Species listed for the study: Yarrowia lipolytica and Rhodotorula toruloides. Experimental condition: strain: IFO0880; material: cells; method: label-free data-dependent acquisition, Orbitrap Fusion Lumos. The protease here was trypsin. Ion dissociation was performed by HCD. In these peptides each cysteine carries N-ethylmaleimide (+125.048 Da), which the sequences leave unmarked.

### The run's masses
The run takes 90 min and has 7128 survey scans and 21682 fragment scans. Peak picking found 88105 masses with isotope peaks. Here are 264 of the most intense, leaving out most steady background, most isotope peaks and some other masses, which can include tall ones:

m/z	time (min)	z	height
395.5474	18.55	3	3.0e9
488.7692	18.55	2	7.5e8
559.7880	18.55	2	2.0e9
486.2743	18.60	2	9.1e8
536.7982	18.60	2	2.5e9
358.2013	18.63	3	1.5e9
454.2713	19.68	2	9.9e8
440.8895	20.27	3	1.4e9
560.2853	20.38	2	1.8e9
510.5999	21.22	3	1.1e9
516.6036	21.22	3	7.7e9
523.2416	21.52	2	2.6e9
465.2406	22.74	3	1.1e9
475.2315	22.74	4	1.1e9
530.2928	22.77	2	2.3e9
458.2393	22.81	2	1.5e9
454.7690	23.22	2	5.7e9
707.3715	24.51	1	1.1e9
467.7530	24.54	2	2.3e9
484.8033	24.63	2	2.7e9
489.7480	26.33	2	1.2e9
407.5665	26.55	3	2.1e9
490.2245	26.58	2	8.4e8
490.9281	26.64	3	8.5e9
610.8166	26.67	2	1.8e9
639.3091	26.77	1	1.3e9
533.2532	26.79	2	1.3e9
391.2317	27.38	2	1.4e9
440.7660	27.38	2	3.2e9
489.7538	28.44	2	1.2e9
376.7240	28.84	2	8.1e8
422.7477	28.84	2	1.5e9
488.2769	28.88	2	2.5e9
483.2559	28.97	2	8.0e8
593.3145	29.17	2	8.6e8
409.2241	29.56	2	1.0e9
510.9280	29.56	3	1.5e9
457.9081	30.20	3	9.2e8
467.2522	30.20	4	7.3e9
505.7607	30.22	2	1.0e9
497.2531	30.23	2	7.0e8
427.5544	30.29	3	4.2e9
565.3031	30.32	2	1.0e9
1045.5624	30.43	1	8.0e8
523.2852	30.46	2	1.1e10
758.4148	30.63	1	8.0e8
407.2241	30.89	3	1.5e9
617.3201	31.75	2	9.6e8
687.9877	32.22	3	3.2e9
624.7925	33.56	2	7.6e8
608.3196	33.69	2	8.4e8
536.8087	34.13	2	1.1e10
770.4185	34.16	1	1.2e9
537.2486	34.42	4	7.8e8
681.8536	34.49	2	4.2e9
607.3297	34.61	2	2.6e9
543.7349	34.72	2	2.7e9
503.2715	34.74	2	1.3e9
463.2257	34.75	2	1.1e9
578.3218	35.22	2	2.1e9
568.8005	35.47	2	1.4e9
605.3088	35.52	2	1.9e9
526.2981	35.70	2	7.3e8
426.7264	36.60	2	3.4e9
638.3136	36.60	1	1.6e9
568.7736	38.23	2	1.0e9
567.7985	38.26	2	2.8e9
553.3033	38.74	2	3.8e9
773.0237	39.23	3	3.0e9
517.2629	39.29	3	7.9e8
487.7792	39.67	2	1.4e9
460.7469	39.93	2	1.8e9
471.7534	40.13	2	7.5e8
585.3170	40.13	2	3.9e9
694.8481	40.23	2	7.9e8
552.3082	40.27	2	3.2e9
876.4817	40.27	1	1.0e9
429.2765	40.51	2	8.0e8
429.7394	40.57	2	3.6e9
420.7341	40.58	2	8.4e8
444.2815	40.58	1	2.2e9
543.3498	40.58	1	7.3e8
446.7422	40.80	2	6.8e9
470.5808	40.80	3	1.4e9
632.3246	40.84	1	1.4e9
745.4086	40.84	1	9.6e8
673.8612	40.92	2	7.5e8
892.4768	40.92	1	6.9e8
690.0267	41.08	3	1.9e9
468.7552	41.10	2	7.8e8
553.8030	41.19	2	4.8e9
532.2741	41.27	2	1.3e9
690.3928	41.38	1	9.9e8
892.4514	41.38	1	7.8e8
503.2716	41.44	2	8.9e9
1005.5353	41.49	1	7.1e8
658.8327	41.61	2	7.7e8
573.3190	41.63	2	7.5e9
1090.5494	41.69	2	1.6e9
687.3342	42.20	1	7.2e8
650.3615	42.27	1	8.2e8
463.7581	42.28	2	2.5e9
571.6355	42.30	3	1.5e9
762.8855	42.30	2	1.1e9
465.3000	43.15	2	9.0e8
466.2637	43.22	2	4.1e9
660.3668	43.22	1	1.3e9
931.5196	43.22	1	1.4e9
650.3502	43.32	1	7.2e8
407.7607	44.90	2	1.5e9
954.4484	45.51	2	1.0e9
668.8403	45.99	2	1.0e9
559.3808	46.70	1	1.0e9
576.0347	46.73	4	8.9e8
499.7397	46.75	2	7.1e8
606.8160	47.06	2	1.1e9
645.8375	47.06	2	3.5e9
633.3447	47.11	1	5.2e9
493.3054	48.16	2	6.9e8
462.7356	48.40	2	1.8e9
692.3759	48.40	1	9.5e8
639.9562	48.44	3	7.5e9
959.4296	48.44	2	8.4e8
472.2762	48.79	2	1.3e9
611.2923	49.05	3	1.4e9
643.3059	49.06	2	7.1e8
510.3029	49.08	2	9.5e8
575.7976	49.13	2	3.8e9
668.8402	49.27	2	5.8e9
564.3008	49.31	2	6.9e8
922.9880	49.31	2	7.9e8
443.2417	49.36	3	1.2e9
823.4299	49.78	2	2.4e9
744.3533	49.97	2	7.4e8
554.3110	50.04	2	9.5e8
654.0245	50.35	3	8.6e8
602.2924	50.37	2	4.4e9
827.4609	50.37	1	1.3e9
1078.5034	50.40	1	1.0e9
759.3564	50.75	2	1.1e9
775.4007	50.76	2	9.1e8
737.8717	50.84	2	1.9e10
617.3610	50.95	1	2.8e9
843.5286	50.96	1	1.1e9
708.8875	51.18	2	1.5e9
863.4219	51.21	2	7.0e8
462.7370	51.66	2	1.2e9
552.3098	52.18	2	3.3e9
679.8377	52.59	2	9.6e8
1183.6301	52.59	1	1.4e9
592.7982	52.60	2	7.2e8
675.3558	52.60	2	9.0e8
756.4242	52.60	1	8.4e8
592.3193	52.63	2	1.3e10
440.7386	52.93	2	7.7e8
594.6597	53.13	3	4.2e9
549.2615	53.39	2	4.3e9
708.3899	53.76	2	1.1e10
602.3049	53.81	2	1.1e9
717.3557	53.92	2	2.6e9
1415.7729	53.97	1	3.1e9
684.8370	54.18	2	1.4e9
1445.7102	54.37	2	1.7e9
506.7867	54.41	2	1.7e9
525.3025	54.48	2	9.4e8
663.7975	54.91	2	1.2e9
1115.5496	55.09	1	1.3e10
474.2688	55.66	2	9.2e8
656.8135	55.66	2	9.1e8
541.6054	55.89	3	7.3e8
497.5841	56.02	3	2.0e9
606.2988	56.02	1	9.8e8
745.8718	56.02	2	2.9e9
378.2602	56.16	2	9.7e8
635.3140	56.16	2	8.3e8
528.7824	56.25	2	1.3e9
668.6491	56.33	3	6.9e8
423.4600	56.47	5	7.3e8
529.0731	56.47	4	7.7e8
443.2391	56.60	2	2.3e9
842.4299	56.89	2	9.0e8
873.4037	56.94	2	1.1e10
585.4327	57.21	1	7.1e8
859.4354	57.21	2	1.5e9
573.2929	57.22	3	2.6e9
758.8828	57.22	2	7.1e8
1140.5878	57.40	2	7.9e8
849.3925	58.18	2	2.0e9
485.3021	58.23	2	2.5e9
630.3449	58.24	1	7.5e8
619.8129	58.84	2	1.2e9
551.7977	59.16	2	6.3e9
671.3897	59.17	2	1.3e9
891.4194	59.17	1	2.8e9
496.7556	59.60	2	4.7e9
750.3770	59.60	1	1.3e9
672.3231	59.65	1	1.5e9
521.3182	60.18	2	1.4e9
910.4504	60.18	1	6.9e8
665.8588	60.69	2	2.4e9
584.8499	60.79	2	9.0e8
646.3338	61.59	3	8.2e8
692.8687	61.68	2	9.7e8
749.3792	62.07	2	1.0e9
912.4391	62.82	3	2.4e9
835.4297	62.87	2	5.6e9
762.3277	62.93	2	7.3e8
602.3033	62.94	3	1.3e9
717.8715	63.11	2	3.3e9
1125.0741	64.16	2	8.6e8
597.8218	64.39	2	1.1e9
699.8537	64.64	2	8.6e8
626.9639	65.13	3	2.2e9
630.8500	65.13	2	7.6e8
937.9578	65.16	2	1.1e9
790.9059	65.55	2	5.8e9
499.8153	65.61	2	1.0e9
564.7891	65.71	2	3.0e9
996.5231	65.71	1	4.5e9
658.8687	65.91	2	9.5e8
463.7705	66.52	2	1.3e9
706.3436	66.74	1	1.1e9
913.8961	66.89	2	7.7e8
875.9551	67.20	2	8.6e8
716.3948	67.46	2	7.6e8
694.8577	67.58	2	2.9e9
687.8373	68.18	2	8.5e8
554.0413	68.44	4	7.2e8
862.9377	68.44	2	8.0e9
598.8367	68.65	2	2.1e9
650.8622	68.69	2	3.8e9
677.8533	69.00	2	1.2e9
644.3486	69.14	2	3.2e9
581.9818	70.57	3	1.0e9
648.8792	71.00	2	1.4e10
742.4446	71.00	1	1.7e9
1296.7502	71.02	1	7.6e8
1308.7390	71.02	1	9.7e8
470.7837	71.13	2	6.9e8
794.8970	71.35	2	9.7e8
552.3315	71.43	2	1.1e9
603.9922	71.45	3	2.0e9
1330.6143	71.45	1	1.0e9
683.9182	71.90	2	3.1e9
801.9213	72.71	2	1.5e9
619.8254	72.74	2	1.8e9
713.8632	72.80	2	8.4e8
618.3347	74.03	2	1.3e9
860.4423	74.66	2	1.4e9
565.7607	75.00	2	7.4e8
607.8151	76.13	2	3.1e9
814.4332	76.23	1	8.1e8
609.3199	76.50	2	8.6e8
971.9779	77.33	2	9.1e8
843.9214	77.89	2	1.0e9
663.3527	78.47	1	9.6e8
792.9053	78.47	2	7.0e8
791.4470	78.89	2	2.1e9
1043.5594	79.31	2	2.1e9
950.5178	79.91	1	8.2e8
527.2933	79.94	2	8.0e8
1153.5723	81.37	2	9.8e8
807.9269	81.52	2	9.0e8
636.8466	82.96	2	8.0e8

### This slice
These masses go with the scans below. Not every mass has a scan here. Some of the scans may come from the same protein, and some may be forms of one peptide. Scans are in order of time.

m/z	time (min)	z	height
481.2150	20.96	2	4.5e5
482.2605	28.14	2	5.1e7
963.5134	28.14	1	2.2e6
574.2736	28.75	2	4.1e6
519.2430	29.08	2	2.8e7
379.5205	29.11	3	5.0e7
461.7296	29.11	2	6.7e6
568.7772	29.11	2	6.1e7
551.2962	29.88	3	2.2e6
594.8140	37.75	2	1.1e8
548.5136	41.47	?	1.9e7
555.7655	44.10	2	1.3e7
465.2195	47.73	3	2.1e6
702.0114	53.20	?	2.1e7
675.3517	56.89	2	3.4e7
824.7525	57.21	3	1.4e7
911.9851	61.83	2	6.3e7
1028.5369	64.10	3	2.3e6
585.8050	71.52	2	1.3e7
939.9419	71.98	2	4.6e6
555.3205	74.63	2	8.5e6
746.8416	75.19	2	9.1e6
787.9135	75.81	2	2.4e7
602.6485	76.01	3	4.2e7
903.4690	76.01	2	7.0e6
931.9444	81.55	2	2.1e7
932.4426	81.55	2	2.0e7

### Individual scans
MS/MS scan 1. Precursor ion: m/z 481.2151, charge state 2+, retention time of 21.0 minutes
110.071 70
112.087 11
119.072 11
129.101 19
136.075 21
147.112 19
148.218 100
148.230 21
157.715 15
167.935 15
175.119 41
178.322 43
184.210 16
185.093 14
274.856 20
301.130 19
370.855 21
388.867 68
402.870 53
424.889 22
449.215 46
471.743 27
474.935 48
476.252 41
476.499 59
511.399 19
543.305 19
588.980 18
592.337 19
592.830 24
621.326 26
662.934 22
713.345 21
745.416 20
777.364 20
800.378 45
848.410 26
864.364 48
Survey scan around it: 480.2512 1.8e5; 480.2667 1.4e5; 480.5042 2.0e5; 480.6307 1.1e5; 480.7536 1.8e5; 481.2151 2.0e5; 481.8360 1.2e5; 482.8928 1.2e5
Fragment ions: no ion series assigned
Proposed peptide: not identified

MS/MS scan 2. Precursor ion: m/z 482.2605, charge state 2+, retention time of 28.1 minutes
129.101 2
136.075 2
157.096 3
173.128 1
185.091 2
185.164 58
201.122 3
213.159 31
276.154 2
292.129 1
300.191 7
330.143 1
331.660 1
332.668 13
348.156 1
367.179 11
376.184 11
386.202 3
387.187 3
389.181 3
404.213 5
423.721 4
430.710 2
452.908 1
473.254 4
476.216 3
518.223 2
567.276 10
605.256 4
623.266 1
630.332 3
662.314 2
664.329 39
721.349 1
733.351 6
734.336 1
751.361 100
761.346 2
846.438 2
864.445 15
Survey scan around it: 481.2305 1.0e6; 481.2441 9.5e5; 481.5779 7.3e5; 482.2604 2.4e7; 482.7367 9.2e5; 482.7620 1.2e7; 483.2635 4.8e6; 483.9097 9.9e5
Fragment ions:
276.154	y2+
404.213	y3+
567.276	y4+
664.329	y5+
332.668	y5++
751.361	y6+
376.184	y6++
864.445	y7+
213.159	b2+
300.191	b3+
129.101	y1-H2O+
386.202	y3-H2O+
387.187	y3-NH3+
733.351	y6-H2O+
734.336	y6-NH3+
367.179	y6-H2O++
846.438	y7-H2O+
423.721	y7-H2O++
185.164	a2+
473.254	p-H2O++
157.096	int SP-CO
173.128	int LS-CO
185.091	int SP
201.122	int LS
292.129	int YQ
330.143	int SPY-H2O
348.156	int SPY
389.181	int PYQ
476.216	int SPYQ
518.223	int PYQE
136.075	imm(Y)
Proposed peptide: VLSPYQEK (secure, 99%)
From: BY PROTMAP: gi|472585019|gb|EMS22585.1| ATP-dependent helicase STH1/SNF2 [Rhodosporidium toruloides NP11] gi|647403338|emb|CDR49466.1| RHTO0S27e00276g1_1 [Rhodosporidium toruloides] (FGENESH: predicted gene_6.23, A0A0K3CFD9)

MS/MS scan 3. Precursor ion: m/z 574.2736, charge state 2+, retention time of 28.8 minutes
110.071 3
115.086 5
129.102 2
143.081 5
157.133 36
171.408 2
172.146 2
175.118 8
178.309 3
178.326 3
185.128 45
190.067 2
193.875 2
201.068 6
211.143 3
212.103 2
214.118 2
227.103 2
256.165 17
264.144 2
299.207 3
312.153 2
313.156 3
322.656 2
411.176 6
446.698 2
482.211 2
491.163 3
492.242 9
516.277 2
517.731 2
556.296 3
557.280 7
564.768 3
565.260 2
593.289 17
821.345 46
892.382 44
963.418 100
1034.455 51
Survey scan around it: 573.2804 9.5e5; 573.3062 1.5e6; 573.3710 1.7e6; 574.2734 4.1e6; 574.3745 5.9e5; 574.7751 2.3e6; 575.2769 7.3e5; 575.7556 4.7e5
Fragment ions:
175.118	y1+
492.242	y4+
593.289	y5+
821.345	y6+
411.176	y6++
892.382	y7+
446.698	y7++
963.418	y8+
482.211	y8++
1034.455	y9+
517.731	y9++
185.128	b2+
256.165	b3+
157.133	a2+
115.086	int AA-CO
143.081	int AA
214.118	int AAA
Proposed peptide: IAAACTSTER (secure, 99%)
From: BY PROTMAP: gi|647395273|emb|CDR36563.1| RHTO0S02e03840g1_1 [Rhodosporidium toruloides] (FGENESH: predicted gene_8.389, A0A0K3CI80)

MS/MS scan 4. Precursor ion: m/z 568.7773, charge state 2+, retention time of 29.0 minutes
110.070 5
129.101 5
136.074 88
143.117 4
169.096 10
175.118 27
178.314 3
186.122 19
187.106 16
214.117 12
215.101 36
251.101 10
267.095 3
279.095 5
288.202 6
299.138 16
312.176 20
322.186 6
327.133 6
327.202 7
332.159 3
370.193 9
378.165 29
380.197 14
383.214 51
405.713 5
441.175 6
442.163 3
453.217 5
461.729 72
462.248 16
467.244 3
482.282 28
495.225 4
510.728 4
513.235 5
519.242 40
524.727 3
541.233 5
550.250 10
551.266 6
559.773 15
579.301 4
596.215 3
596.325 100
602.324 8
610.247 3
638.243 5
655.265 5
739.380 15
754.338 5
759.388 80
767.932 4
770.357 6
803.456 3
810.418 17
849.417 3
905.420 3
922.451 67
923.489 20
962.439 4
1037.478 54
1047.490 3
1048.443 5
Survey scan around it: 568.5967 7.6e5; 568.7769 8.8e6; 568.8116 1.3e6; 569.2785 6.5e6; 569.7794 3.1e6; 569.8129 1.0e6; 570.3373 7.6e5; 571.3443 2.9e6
Fragment ions:
175.118	y1+
312.176	y2+
383.214	y3+
482.282	y4+
596.325	y5+
759.388	y6+
380.197	y6++
922.451	y7+
461.729	y7++
1037.478	y8+
519.242	y8++
215.101	b2+
378.165	b3+
541.233	b4+
655.265	b5+
754.338	b6+
962.439	b8+
579.301	y5-NH3+
905.420	y7-NH3+
453.217	y7-NH3++
510.728	y8-NH3++
638.243	b5-NH3+
187.106	a2+
513.235	a4+
559.773	p-H2O++
251.101	int DY-CO
279.095	int DY
299.138	int YY-CO
327.133	int YY
441.175	int YYN
442.163	int DYY
110.070	imm(H)
136.074	imm(Y)
Proposed peptide: VDYYNVAHR (secure, 99%)
From: BY PROTMAP: gi|472585019|gb|EMS22585.1| ATP-dependent helicase STH1/SNF2 [Rhodosporidium toruloides NP11] gi|647403338|emb|CDR49466.1| RHTO0S27e00276g1_1 [Rhodosporidium toruloides] (FGENESH: predicted gene_6.23, A0A0K3CFD9)
Likely co-fragmented peptide: NVLAHANEIR [z=2] - b2+ 214.117, y2+ 288.202, b3+ 327.202, y5+ 602.324, y6+ 739.380, y7+ 810.418, b8+ 849.417

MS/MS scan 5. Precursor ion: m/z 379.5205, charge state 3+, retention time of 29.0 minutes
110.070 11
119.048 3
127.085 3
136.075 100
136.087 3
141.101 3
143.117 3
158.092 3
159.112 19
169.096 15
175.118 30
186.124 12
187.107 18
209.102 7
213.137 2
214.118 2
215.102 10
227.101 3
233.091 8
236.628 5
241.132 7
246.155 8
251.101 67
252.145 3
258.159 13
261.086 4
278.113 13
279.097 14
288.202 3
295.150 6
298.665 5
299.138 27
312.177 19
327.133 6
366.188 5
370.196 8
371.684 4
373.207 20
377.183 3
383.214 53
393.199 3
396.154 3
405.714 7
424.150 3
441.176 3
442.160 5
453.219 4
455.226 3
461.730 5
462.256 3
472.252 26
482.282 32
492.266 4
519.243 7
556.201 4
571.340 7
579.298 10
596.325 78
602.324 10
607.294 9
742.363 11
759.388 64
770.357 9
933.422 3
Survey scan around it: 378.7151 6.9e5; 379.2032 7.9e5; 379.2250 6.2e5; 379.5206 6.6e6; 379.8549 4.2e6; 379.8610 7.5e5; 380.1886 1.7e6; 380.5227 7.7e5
Same neutral mass as scan 4, at another charge and at about the same time. Shared peaks include scan 4's y1+, y2+, y3+, y4+, y5+, y6+, y7++ and y8++.
Fragment ions:
175.118	y1+
312.177	y2+
383.214	y3+
482.282	y4+
596.325	y5+
298.665	y5++
759.388	y6+
461.730	y7++
519.243	y8++
215.102	b2+
158.092	y1-NH3+
295.150	y2-NH3+
366.188	y3-NH3+
579.298	y5-NH3+
742.363	y6-NH3+
371.684	y6-NH3++
453.219	y7-NH3++
187.107	a2+
186.124	int NV-CO
209.102	int AH
214.118	int NV
251.101	int DY-CO
278.113	int YN
279.097	int DY
299.138	int YY-CO
327.133	int YY
377.183	int YNV
441.176	int YYN
442.160	int DYY
556.201	int DYYN
110.070	imm(H)
136.075	imm(Y)
Proposed peptide: VDYYNVAHR (secure, 99%)
From: BY PROTMAP: gi|472585019|gb|EMS22585.1| ATP-dependent helicase STH1/SNF2 [Rhodosporidium toruloides NP11] gi|647403338|emb|CDR49466.1| RHTO0S27e00276g1_1 [Rhodosporidium toruloides] (FGENESH: predicted gene_6.23, A0A0K3CFD9)

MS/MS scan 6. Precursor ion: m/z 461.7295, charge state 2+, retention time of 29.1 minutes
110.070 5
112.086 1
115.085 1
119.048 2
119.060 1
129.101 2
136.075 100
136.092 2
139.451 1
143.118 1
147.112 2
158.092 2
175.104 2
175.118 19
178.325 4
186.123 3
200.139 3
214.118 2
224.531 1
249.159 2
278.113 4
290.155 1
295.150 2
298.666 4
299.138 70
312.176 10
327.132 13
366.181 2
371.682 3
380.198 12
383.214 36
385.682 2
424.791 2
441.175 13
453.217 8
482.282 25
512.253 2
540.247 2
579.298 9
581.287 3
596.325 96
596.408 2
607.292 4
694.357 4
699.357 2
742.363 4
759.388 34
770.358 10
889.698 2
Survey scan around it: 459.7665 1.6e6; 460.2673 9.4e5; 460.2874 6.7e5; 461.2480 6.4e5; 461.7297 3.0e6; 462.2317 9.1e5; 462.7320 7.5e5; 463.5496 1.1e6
Relative to scan 5, the neutral mass is about 214.10 Da lighter. The two peak together, so the shorter may have broken off the longer in the ion source. Recurring here: scan 5's y1+, y2+, y3+, y4+, y5+, y5++ and y6+.
Fragment ions:
175.118	y1+
312.176	y2+
383.214	y3+
482.282	y4+
596.325	y5+
298.666	y5++
759.388	y6+
380.198	y6++
327.132	b2+
441.175	b3+
540.247	b4+
158.092	y1-NH3+
295.150	y2-NH3+
579.298	y5-NH3+
290.155	y5-NH3++
742.363	y6-NH3+
371.682	y6-NH3++
299.138	a2+
453.217	p-NH3++
186.123	int NV-CO
214.118	int NV
278.113	int YN
110.070	imm(H)
112.086	imm(R-NH3)
136.075	imm(Y)
Proposed peptide: YYNVAHR (secure, 99%)
From: BY PROTMAP: gi|472585019|gb|EMS22585.1| ATP-dependent helicase STH1/SNF2 [Rhodosporidium toruloides NP11] gi|647403338|emb|CDR49466.1| RHTO0S27e00276g1_1 [Rhodosporidium toruloides] (FGENESH: predicted gene_6.23, A0A0K3CFD9)

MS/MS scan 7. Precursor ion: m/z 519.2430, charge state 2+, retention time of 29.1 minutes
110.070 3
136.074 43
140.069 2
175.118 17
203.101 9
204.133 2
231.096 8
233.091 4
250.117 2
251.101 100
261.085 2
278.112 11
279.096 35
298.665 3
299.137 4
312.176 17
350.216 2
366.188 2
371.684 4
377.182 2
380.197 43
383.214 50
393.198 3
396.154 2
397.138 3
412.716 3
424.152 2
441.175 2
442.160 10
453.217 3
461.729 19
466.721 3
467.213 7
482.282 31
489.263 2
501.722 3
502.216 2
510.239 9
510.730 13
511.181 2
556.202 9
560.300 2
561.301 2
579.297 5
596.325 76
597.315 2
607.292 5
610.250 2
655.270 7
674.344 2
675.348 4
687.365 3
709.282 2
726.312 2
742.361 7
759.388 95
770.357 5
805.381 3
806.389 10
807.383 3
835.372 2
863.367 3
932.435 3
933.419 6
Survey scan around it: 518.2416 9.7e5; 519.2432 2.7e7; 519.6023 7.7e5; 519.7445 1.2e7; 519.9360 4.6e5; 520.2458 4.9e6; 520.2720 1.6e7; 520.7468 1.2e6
Relative to scan 5, this peptide measures about 99.07 Da lighter. Shared peaks include that scan's y1+, y2+, y3+, y4+, y5+, y5++, y6+ and y7++.
Fragment ions:
175.118	y1+
312.176	y2+
383.214	y3+
482.282	y4+
596.325	y5+
298.665	y5++
759.388	y6+
380.197	y6++
461.729	y7++
279.096	b2+
442.160	b3+
556.202	b4+
655.270	b5+
726.312	b6+
863.367	b7+
366.188	y3-NH3+
579.297	y5-NH3+
742.361	y6-NH3+
371.684	y6-NH3++
453.217	y7-NH3++
261.085	b2-H2O+
424.152	b3-H2O+
709.282	b6-NH3+
251.101	a2+
835.372	a7+
510.239	p-H2O++
510.730	p-NH3++
250.117	int YN-CO
278.112	int YN
377.182	int YNV
441.175	int YYN
110.070	imm(H)
136.074	imm(Y)
Proposed peptide: DYYNVAHR (secure, 99%)
From: BY PROTMAP: gi|472585019|gb|EMS22585.1| ATP-dependent helicase STH1/SNF2 [Rhodosporidium toruloides NP11] gi|647403338|emb|CDR49466.1| RHTO0S27e00276g1_1 [Rhodosporidium toruloides] (FGENESH: predicted gene_6.23, A0A0K3CFD9)

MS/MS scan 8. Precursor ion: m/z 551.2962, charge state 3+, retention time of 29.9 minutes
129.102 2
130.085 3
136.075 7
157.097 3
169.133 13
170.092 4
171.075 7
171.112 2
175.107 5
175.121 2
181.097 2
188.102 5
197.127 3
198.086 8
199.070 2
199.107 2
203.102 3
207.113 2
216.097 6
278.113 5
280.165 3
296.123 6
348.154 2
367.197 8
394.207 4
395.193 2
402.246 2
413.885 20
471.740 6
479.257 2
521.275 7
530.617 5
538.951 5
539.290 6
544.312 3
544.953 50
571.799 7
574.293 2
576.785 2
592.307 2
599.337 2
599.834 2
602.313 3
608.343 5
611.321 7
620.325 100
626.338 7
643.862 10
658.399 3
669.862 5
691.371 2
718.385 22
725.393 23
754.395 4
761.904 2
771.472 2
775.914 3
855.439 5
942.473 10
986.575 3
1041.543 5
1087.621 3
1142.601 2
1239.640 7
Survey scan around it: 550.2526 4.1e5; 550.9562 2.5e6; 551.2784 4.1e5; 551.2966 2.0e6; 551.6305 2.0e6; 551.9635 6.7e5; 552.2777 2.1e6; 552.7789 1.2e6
Fragment ions:
658.399	y5+
986.575	y8+
1087.621	y9+
544.312	y9++
608.343	y10++
643.862	y11++
725.393	y12++
775.914	y13++
203.102	b2+
129.102	y1-H2O+
130.085	y1-NH3+
599.337	y10-H2O++
599.834	y10-NH3++
348.154	b3-H2O+
175.107	a2+
136.075	imm(Y)
Proposed peptide: TTYAQTSQINQIRK (secure, 99%)
From: Small ribosomal subunit protein eS1 (RPS1, Q6C2R9, Yarrowia lipolytica)
Likely co-fragmented peptide: QSPVPTVSTQSHQVR [z=3] - b2+ 216.097, y3+ 402.246, y5+ 626.338, y6+ 754.395, y7+ 855.439, y8+ 942.473, y9+ 1041.543, y11+ 1239.640

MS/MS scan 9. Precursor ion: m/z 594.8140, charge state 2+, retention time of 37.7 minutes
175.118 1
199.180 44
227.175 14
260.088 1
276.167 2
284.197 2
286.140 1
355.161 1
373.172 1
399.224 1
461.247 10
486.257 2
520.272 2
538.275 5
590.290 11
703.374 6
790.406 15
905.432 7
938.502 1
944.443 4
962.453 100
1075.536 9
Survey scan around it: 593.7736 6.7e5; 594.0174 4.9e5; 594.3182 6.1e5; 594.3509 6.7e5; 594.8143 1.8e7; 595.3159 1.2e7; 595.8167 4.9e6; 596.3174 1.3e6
Fragment ions:
175.118	y1+
276.167	y2+
461.247	y4+
590.290	y5+
703.374	y6+
790.406	y7+
905.432	y8+
962.453	y9+
1075.536	y10+
538.275	y10++
227.175	b2+
284.197	b3+
399.224	b4+
486.257	b5+
944.443	y9-H2O+
199.180	a2+
260.088	int GDS
286.140	int IGD
373.172	int IGDS
Proposed peptide: IIGDSLEGQTR (secure, 99%)
From: MFS monosaccharide transporter (Rt10032_c15g5546, A0A511KMA7)

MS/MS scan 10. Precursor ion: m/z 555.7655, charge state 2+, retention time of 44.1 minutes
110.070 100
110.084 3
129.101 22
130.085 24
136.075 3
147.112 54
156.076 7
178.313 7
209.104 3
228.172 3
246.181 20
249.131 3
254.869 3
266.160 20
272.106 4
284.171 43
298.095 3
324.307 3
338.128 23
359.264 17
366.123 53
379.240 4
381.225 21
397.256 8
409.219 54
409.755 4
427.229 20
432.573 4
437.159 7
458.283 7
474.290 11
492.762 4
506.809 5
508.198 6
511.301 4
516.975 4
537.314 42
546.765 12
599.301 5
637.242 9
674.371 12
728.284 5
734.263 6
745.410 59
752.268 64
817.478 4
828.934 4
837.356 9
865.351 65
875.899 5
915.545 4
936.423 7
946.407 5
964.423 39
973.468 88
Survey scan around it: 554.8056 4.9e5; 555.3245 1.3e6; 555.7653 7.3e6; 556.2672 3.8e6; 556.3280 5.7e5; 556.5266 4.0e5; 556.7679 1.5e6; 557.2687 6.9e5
Fragment ions:
147.112	y1+
246.181	y2+
359.264	y3+
474.290	y4+
674.371	y6+
745.410	y7+
973.468	y8+
366.123	b2+
437.159	b3+
508.198	b4+
637.242	b5+
752.268	b6+
865.351	b7+
964.423	b8+
129.101	y1-H2O+
130.085	y1-NH3+
228.172	y2-H2O+
734.263	b6-H2O+
946.407	b8-H2O+
338.128	a2+
837.356	a7+
936.423	a8+
546.765	p-H2O++
110.070	imm(H)
Proposed peptide: HCAAEDLVK (secure, 99%)
From: a variant or close relative of Ubiquinone biosynthesis O-methyltransferase, mitochondrial (COQ3, A0A511KAL9)

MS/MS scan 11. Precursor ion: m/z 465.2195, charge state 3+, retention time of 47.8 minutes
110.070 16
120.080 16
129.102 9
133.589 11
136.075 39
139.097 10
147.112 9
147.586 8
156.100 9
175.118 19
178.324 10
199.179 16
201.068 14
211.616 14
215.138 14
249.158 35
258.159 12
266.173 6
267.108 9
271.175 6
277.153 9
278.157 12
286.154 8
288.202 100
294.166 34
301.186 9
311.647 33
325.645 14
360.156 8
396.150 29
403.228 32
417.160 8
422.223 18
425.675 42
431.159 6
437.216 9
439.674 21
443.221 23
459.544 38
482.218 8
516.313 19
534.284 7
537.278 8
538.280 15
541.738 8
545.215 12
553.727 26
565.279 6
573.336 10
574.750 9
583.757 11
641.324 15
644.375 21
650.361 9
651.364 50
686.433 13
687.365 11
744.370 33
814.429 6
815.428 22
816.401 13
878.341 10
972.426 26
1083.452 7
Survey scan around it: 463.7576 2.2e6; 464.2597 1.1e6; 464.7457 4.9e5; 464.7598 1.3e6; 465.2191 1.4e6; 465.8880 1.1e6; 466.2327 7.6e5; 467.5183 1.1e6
Fragment ions:
175.118	y1+
288.202	y2+
403.228	y3+
516.313	y4+
744.370	y5+
972.426	y6+
294.166	b2+
147.586	b2++
422.223	b3+
211.616	b3++
325.645	b4++
878.341	b5+
439.674	b5++
553.727	b7++
271.175	y2-NH3+
1083.452	y7-NH3+
541.738	y7-H2O++
431.159	b5-NH3++
545.215	b7-NH3++
266.173	a2+
459.544	p-NH3+++
110.070	imm(H)
Proposed peptide: RHQCCIDLR (secure, 99%)
From: DNA damage-inducible protein 1 (FGENESH: predicted gene_1.133, A0A0K3C6L5)

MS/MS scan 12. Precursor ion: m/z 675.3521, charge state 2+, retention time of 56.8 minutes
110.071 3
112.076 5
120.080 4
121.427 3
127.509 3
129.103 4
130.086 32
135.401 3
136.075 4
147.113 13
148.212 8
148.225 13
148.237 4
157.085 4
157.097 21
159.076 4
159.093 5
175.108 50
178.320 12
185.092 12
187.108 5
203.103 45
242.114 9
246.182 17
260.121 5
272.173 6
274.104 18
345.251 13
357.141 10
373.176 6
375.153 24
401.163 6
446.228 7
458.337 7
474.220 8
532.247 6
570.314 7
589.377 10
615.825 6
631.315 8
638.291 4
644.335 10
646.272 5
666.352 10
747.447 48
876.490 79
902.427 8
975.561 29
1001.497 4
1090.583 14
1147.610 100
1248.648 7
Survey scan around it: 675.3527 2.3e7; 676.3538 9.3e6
Fragment ions:
147.113	y1+
246.182	y2+
345.251	y3+
458.337	y4+
589.377	y5+
747.447	y7+
876.490	y8+
975.561	y9+
1090.583	y10+
1147.610	y11+
1248.648	y12+
203.103	b2+
260.121	b3+
375.153	b4+
474.220	b5+
129.103	y1-H2O+
130.086	y1-NH3+
615.825	y12-H2O++
185.092	b2-H2O+
242.114	b3-H2O+
357.141	b4-H2O+
175.108	a2+
446.228	a5+
666.352	p-H2O++
159.076	int TG
274.104	int TGD
373.176	int TGDV
Proposed peptide: TTGDVEASMLVVK (secure, 99%)
From: BY PROTMAP: gi|472588404|gb|EMS25876.1| butirosin biosynthesis, BtrG-like protein [Rhodosporidium toruloides NP11] gi|647396195|emb|CDR38219.1| RHTO0S03e06106g1_1 [Rhodosporidium toruloides] (FGENESH: predicted gene_1.617, A0A0K3CC70)

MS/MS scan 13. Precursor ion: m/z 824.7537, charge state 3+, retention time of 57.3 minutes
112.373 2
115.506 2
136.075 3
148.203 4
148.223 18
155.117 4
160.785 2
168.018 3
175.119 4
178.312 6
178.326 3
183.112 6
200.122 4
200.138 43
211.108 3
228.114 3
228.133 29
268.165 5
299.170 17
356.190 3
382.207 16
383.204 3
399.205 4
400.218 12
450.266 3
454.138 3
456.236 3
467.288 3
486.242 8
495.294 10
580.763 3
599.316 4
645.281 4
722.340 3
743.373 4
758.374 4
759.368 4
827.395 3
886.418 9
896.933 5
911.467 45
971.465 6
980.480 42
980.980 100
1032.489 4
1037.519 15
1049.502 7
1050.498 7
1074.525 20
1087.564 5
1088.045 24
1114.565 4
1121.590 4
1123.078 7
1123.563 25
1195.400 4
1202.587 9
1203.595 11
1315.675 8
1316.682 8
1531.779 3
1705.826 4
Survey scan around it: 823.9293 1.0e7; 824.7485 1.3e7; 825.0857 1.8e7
Fragment ions: no ion series assigned
Proposed peptide: unassigned

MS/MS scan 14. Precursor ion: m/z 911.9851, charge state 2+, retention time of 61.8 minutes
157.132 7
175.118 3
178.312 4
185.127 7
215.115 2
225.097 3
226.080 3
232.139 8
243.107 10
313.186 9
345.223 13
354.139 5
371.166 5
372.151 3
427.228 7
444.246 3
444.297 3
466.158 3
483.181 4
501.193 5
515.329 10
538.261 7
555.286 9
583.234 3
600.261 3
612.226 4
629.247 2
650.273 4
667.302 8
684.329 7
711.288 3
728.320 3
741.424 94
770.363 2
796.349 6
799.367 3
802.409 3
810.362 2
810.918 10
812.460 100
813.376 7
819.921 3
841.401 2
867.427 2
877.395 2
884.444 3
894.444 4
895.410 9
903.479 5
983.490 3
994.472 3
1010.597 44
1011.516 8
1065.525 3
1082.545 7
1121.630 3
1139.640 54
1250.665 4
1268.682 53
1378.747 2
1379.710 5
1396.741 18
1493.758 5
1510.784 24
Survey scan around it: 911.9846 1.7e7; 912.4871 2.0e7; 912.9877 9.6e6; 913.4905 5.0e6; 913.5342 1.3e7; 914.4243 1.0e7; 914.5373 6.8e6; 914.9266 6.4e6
Fragment ions:
175.118	y1+
232.139	y2+
345.223	y3+
444.297	y4+
515.329	y5+
741.424	y7+
812.460	y8+
1010.597	y10+
1139.640	y11+
1268.682	y12+
1396.741	y13+
1510.784	y14+
819.921	y15++
185.127	b2+
313.186	b3+
427.228	b4+
555.286	b5+
684.329	b6+
813.376	b7+
1011.516	b9+
1082.545	b10+
215.115	y2-NH3+
1121.630	y11-H2O+
1250.665	y12-H2O+
1379.710	y13-NH3+
1493.758	y14-NH3+
810.918	y15-H2O++
538.261	b5-NH3+
667.302	b6-NH3+
796.349	b7-NH3+
895.410	b8-NH3+
994.472	b9-NH3+
1065.525	b10-NH3+
157.132	a2+
903.479	p-NH3++
243.107	int QN
354.139	int NQE-H2O
371.166	int QNQ
372.151	int NQE
501.193	int NQEE
Proposed peptide: ALQNQEEVVAPEAVLGR (secure, 99%)
From: Sip1/TFIP11 interacting protein (FGENESH: predicted gene_1.662, A0A0K3CCD7)

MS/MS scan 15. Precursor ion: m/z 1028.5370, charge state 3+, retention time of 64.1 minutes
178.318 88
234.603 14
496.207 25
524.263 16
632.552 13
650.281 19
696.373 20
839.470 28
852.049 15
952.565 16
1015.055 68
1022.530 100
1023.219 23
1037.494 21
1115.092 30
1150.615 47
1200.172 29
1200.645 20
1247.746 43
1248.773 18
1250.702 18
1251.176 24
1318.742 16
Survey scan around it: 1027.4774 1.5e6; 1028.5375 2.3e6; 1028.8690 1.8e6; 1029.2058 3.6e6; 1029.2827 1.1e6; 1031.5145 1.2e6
Fragment ions:
839.470	y8+
952.565	y9+
1247.746	y12+
1015.055	y21++
1115.092	y23++
1150.615	y24++
1200.172	y25++
496.207	b5-NH3+
1037.494	b11-H2O+
1022.530	p-H2O+++
Proposed peptide: QPADTATVAAEPALGGAEDAPVVLPAREPAAK (uncertain, 60%)
From: Signal peptidase complex subunit 2 (FGENESH: predicted gene_15.75, A0A0K3CPM6), if the peptide is right

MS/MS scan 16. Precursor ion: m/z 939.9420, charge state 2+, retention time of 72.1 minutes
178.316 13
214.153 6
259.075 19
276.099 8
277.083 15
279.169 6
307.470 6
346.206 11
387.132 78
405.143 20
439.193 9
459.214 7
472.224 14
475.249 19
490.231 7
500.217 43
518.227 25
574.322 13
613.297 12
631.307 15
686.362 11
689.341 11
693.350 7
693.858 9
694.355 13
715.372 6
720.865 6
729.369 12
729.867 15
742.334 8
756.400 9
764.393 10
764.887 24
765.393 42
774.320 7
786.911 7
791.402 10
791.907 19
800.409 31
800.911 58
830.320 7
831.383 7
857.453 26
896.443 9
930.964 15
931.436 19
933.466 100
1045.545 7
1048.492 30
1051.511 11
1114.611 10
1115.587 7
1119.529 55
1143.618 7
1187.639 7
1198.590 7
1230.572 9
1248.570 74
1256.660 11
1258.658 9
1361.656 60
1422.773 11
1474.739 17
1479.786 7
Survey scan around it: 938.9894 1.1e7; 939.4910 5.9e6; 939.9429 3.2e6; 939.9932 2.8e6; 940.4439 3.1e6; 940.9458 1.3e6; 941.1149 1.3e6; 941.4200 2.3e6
Fragment ions:
346.206	y3+
475.249	y4+
574.322	y5+
689.341	y6+
933.466	y8+
1048.492	y9+
1119.529	y10+
1248.570	y11+
1361.656	y12+
1474.739	y13+
277.083	b2+
405.143	b3+
518.227	b4+
631.307	b5+
831.383	b7+
259.075	b2-H2O+
387.132	b3-H2O+
500.217	b4-H2O+
613.297	b5-H2O+
490.231	a4+
931.436	p-NH3++
276.099	int M(+15.99)Q
Proposed peptide: EM(+15.99)QLLEADPFDVEAQK (secure, 99%)
From: DNA damage-inducible protein 1 (FGENESH: predicted gene_1.133, A0A0K3C6L5)

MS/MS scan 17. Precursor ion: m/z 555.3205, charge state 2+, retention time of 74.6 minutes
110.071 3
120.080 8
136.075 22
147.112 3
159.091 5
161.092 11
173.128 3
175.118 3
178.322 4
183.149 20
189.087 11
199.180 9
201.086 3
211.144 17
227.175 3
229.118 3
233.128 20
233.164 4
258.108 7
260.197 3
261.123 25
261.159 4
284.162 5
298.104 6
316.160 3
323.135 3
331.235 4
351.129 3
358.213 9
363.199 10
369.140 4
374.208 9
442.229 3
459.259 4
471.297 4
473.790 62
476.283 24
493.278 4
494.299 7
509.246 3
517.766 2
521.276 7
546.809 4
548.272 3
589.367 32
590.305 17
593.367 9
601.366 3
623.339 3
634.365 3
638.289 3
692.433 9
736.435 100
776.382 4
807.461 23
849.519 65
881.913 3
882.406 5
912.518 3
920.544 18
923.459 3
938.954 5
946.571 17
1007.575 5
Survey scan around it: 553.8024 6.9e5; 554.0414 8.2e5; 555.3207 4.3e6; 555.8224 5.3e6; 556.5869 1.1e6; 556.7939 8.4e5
Fragment ions:
175.118	y1+
363.199	y3+
476.283	y4+
589.367	y5+
736.435	y6+
849.519	y7+
946.571	y8+
473.790	y8++
261.123	b2+
374.208	b3+
521.276	b4+
634.365	b5+
459.259	y4-NH3+
233.128	a2+
493.278	a4+
546.809	p-NH3++
161.092	int ST-CO
183.149	int PI-CO
189.087	int ST
199.180	int IL-CO
211.144	int PI
227.175	int IL
233.164	int IF-CO
261.159	int IF
358.213	int PIF
471.297	int PIFI
120.080	imm(F)
136.075	imm(Y)
Proposed peptide: YPIFILSTR (secure, 99%)
From: BY PROTMAP: gi|472585019|gb|EMS22585.1| ATP-dependent helicase STH1/SNF2 [Rhodosporidium toruloides NP11] gi|647403338|emb|CDR49466.1| RHTO0S27e00276g1_1 [Rhodosporidium toruloides] (FGENESH: predicted gene_6.23, A0A0K3CFD9)

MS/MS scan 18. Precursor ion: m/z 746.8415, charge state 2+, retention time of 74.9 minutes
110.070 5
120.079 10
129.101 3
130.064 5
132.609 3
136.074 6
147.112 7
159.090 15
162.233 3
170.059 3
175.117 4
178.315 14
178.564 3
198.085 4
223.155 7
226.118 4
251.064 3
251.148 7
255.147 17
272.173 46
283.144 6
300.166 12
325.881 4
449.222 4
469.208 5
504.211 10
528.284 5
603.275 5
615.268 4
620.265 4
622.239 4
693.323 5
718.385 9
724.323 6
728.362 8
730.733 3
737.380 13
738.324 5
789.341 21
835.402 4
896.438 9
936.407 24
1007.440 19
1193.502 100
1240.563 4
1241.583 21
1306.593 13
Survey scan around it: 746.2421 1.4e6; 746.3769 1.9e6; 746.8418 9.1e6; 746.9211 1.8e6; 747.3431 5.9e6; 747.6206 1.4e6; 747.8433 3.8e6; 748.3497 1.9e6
Fragment ions:
147.112	y1+
504.211	y3+
603.275	y4+
789.341	y6+
936.407	y7+
1007.440	y8+
1193.502	y10+
1306.593	y11+
300.166	b2+
129.101	y1-H2O+
272.173	a2+
738.324	p-NH3++
120.079	imm(F)
159.090	imm(W)
Proposed peptide: WLGEAFGEVCEK (secure, 99%)
From: Signal peptidase complex subunit 2 (FGENESH: predicted gene_15.75, A0A0K3CPM6)

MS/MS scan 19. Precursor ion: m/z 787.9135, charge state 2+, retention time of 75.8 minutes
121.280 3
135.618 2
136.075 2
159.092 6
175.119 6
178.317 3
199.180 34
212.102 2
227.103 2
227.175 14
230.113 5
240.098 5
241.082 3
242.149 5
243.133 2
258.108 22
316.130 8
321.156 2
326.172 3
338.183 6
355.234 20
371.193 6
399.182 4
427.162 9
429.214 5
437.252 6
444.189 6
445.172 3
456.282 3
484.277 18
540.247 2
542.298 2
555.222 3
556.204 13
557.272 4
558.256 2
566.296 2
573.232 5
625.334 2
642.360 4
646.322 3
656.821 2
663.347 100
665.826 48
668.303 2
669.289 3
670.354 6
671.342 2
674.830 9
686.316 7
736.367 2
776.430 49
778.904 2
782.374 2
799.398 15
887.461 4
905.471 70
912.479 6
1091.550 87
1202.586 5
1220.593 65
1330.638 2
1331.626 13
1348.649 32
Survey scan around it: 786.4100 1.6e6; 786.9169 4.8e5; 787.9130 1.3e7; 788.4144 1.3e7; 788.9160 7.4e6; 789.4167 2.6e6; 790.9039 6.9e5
Fragment ions:
175.119	y1+
338.183	y2+
437.252	y3+
566.296	y4+
663.347	y5+
776.430	y6+
905.471	y7+
1091.550	y8+
1220.593	y9+
1348.649	y10+
674.830	y10++
227.175	b2+
355.234	b3+
484.277	b4+
670.354	b5+
799.398	b6+
912.479	b7+
321.156	y2-NH3+
646.322	y5-NH3+
887.461	y7-H2O+
1202.586	y9-H2O+
1330.638	y10-H2O+
1331.626	y10-NH3+
665.826	y10-H2O++
782.374	b6-NH3+
199.180	a2+
456.282	a4+
642.360	a5+
778.904	p-H2O++
227.103	int PE
230.113	int QE-CO
240.098	int QE-H2O
242.149	int IQ
243.133	int EL
258.108	int QE
316.130	int EW
326.172	int PEV
371.193	int IQE
427.162	int EWE-H2O
429.214	int WEL
444.189	int QEW
445.172	int EWE
557.272	int IQEW
558.256	int EWEL
573.232	int QEWE
136.075	imm(Y)
159.092	imm(W)
Proposed peptide: LIQEWELPEVYR (secure, 99%)
From: BY PROTMAP: gi|472585019|gb|EMS22585.1| ATP-dependent helicase STH1/SNF2 [Rhodosporidium toruloides NP11] gi|647403338|emb|CDR49466.1| RHTO0S27e00276g1_1 [Rhodosporidium toruloides] (FGENESH: predicted gene_6.23, A0A0K3CFD9)

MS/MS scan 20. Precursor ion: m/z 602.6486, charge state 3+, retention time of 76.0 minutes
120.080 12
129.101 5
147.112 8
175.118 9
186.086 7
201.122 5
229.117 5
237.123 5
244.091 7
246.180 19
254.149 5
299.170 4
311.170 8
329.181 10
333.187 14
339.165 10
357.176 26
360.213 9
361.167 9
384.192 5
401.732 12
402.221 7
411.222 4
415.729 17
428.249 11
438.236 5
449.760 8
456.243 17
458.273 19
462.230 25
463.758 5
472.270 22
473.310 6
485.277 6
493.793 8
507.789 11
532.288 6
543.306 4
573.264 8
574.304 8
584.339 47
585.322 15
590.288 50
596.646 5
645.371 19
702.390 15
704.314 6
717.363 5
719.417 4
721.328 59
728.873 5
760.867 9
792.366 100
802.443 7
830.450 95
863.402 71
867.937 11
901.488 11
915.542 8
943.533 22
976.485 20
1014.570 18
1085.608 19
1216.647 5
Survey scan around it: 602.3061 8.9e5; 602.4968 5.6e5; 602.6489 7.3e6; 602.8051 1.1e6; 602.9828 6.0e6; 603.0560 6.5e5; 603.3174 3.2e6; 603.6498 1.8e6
Fragment ions:
175.118	y1+
333.187	y3+
462.230	y4+
590.288	y5+
721.328	y6+
361.167	y6++
792.366	y7+
863.402	y8+
976.485	y9+
532.288	b4+
645.371	b5+
702.390	b6+
830.450	b7+
415.729	b7++
943.533	b8+
472.270	b8++
1014.570	b9+
507.789	b9++
1085.608	b10+
543.306	b10++
1216.647	b11+
573.264	y5-NH3+
463.758	b8-NH3++
915.542	a8+
596.646	p-H2O+++
186.086	int GQ
201.122	int DL-CO
229.117	int DL
299.170	int LGQ
120.080	imm(F)
Proposed peptide: FRDLLGQLAAMQESAR (secure, 99%)
From: DNA damage-inducible protein 1 (FGENESH: predicted gene_1.133, A0A0K3C6L5)

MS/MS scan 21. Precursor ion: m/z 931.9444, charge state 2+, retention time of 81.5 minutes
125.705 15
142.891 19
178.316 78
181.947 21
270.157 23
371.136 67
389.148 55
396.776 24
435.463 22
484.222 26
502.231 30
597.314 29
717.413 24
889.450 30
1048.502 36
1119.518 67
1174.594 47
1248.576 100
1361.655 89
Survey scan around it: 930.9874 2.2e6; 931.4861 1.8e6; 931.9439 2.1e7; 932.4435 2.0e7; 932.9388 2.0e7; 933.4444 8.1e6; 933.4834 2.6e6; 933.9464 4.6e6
Relative to scan 16, this peptide measures about 16.00 Da lighter. Recurring here: that scan's y9+, y10+, y11+ and y12+. Moved by the same mass: that scan's b3+ to 389.148, b4+ to 502.231.
Fragment ions:
1048.502	y9+
1119.518	y10+
1248.576	y11+
1361.655	y12+
389.148	b3+
502.231	b4+
371.136	b3-H2O+
484.222	b4-H2O+
597.314	b5-H2O+
Proposed peptide: EMQLLEADPFDVEAQK (probable, 90%)
From: DNA damage-inducible protein 1 (FGENESH: predicted gene_1.133, A0A0K3C6L5)

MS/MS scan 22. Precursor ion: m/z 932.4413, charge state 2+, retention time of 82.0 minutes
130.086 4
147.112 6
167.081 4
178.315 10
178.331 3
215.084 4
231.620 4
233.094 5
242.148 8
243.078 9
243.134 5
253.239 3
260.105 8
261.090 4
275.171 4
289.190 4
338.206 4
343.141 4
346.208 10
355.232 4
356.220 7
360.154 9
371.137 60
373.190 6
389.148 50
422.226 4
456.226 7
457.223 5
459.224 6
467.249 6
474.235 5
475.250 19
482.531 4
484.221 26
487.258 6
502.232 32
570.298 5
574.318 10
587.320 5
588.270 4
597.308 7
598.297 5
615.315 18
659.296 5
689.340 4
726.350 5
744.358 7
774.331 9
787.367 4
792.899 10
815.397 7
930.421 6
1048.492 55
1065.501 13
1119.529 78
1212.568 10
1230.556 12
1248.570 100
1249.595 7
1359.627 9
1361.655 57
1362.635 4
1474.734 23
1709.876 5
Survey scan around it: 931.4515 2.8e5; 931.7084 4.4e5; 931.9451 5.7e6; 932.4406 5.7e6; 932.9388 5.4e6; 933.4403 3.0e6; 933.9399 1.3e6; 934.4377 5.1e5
Fragment ions:
147.112	y1+
275.171	y2+
346.208	y3+
475.250	y4+
574.318	y5+
689.340	y6+
1048.492	y9+
1119.529	y10+
1248.570	y11+
1361.655	y12+
1474.734	y13+
261.090	b2+
389.148	b3+
502.232	b4+
615.315	b5+
744.358	b6+
815.397	b7+
930.421	b8+
130.086	y1-NH3+
1230.556	y11-H2O+
792.899	y14-H2O++
243.078	b2-H2O+
371.137	b3-H2O+
484.221	b4-H2O+
597.308	b5-H2O+
726.350	b6-H2O+
233.094	a2+
474.235	a4+
587.320	a5+
242.148	int QL
243.134	int LE
260.105	int MQ
338.206	int LLE-H2O
355.232	int QLL
356.220	int LLE
360.154	int DPF
373.190	int MQL
459.224	int PFDV
Proposed peptide: EMQLLEADPFDVEAQK via the M+1 peak (probable, 90%)
From: DNA damage-inducible protein 1 (FGENESH: predicted gene_1.133, A0A0K3C6L5)

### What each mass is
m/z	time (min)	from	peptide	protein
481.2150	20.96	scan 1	unknown	-
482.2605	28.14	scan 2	VLSPYQEK	BY PROTMAP: gi|472585019|gb|EMS22585.1| ATP-dependent helicase STH1/SNF2 [Rhodosporidium toruloides NP11] gi|647403338|emb|CDR49466.1| RHTO0S27e00276g1_1 [Rhodosporidium toruloides] (A0A0K3CFD9)
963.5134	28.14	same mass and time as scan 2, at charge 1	VLSPYQEK	BY PROTMAP: gi|472585019|gb|EMS22585.1| ATP-dependent helicase STH1/SNF2 [Rhodosporidium toruloides NP11] gi|647403338|emb|CDR49466.1| RHTO0S27e00276g1_1 [Rhodosporidium toruloides] (A0A0K3CFD9)
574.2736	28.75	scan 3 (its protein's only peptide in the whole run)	IAAACTSTER	BY PROTMAP: gi|647395273|emb|CDR36563.1| RHTO0S02e03840g1_1 [Rhodosporidium toruloides] (A0A0K3CI80) (rests on one peptide)
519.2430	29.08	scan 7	DYYNVAHR	BY PROTMAP: gi|472585019|gb|EMS22585.1| ATP-dependent helicase STH1/SNF2 [Rhodosporidium toruloides NP11] gi|647403338|emb|CDR49466.1| RHTO0S27e00276g1_1 [Rhodosporidium toruloides] (A0A0K3CFD9)
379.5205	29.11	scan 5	VDYYNVAHR	BY PROTMAP: gi|472585019|gb|EMS22585.1| ATP-dependent helicase STH1/SNF2 [Rhodosporidium toruloides NP11] gi|647403338|emb|CDR49466.1| RHTO0S27e00276g1_1 [Rhodosporidium toruloides] (A0A0K3CFD9)
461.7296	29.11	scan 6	YYNVAHR	BY PROTMAP: gi|472585019|gb|EMS22585.1| ATP-dependent helicase STH1/SNF2 [Rhodosporidium toruloides NP11] gi|647403338|emb|CDR49466.1| RHTO0S27e00276g1_1 [Rhodosporidium toruloides] (A0A0K3CFD9)
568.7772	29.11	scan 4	VDYYNVAHR	BY PROTMAP: gi|472585019|gb|EMS22585.1| ATP-dependent helicase STH1/SNF2 [Rhodosporidium toruloides NP11] gi|647403338|emb|CDR49466.1| RHTO0S27e00276g1_1 [Rhodosporidium toruloides] (A0A0K3CFD9)
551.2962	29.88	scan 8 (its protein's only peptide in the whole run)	TTYAQTSQINQIRK	RPS1 (rests on one peptide)
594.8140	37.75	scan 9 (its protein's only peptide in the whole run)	IIGDSLEGQTR	MFS monosaccharide transporter (A0A511KMA7) (rests on one peptide)
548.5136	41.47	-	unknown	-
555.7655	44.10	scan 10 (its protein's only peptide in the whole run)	HCAAEDLVK	a variant or close relative of COQ3 (rests on one peptide)
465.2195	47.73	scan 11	RHQCCIDLR	DNA damage-inducible protein 1 (A0A0K3C6L5)
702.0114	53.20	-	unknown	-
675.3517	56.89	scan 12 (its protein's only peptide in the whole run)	TTGDVEASMLVVK	BY PROTMAP: gi|472588404|gb|EMS25876.1| butirosin biosynthesis, BtrG-like protein [Rhodosporidium toruloides NP11] gi|647396195|emb|CDR38219.1| RHTO0S03e06106g1_1 [Rhodosporidium toruloides] (A0A0K3CC70) (rests on one peptide)
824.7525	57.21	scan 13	unknown	-
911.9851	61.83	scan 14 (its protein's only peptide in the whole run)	ALQNQEEVVAPEAVLGR	Sip1/TFIP11 interacting protein (A0A0K3CCD7) (rests on one peptide)
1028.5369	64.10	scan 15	QPADTATVAAEPALGGAEDAPVVLPAREPAAK (uncertain)	Signal peptidase complex subunit 2 (A0A0K3CPM6), if the peptide is right
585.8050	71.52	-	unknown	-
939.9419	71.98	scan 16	EM(+15.99)QLLEADPFDVEAQK	DNA damage-inducible protein 1 (A0A0K3C6L5)
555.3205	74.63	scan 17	YPIFILSTR	BY PROTMAP: gi|472585019|gb|EMS22585.1| ATP-dependent helicase STH1/SNF2 [Rhodosporidium toruloides NP11] gi|647403338|emb|CDR49466.1| RHTO0S27e00276g1_1 [Rhodosporidium toruloides] (A0A0K3CFD9)
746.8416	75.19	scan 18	WLGEAFGEVCEK	Signal peptidase complex subunit 2 (A0A0K3CPM6)
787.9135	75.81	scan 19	LIQEWELPEVYR	BY PROTMAP: gi|472585019|gb|EMS22585.1| ATP-dependent helicase STH1/SNF2 [Rhodosporidium toruloides NP11] gi|647403338|emb|CDR49466.1| RHTO0S27e00276g1_1 [Rhodosporidium toruloides] (A0A0K3CFD9)
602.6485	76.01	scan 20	FRDLLGQLAAMQESAR	DNA damage-inducible protein 1 (A0A0K3C6L5)
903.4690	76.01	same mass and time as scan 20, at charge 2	FRDLLGQLAAMQESAR	DNA damage-inducible protein 1 (A0A0K3C6L5)
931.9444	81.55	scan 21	EMQLLEADPFDVEAQK	DNA damage-inducible protein 1 (A0A0K3C6L5)
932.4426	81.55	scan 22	EMQLLEADPFDVEAQK via the M+1 peak	DNA damage-inducible protein 1 (A0A0K3C6L5)

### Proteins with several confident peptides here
- Scans 2, 4, 5, 6, 7, 17 and 19: 6 peptides of BY PROTMAP: gi|472585019|gb|EMS22585.1| ATP-dependent helicase STH1/SNF2 [Rhodosporidium toruloides NP11] gi|647403338|emb|CDR49466.1| RHTO0S27e00276g1_1 [Rhodosporidium toruloides] (FGENESH: predicted gene_6.23, A0A0K3CFD9). These scans cover residues 496-504, 911-919, 1074-1085 and 1197-1204 of its 1329 residues.
- Scans 11, 16, 20, 21 and 22: 3 peptides of DNA damage-inducible protein 1 (FGENESH: predicted gene_1.133, A0A0K3C6L5). These scans cover residues 130-145, 151-166 and 291-299 of its 453 residues.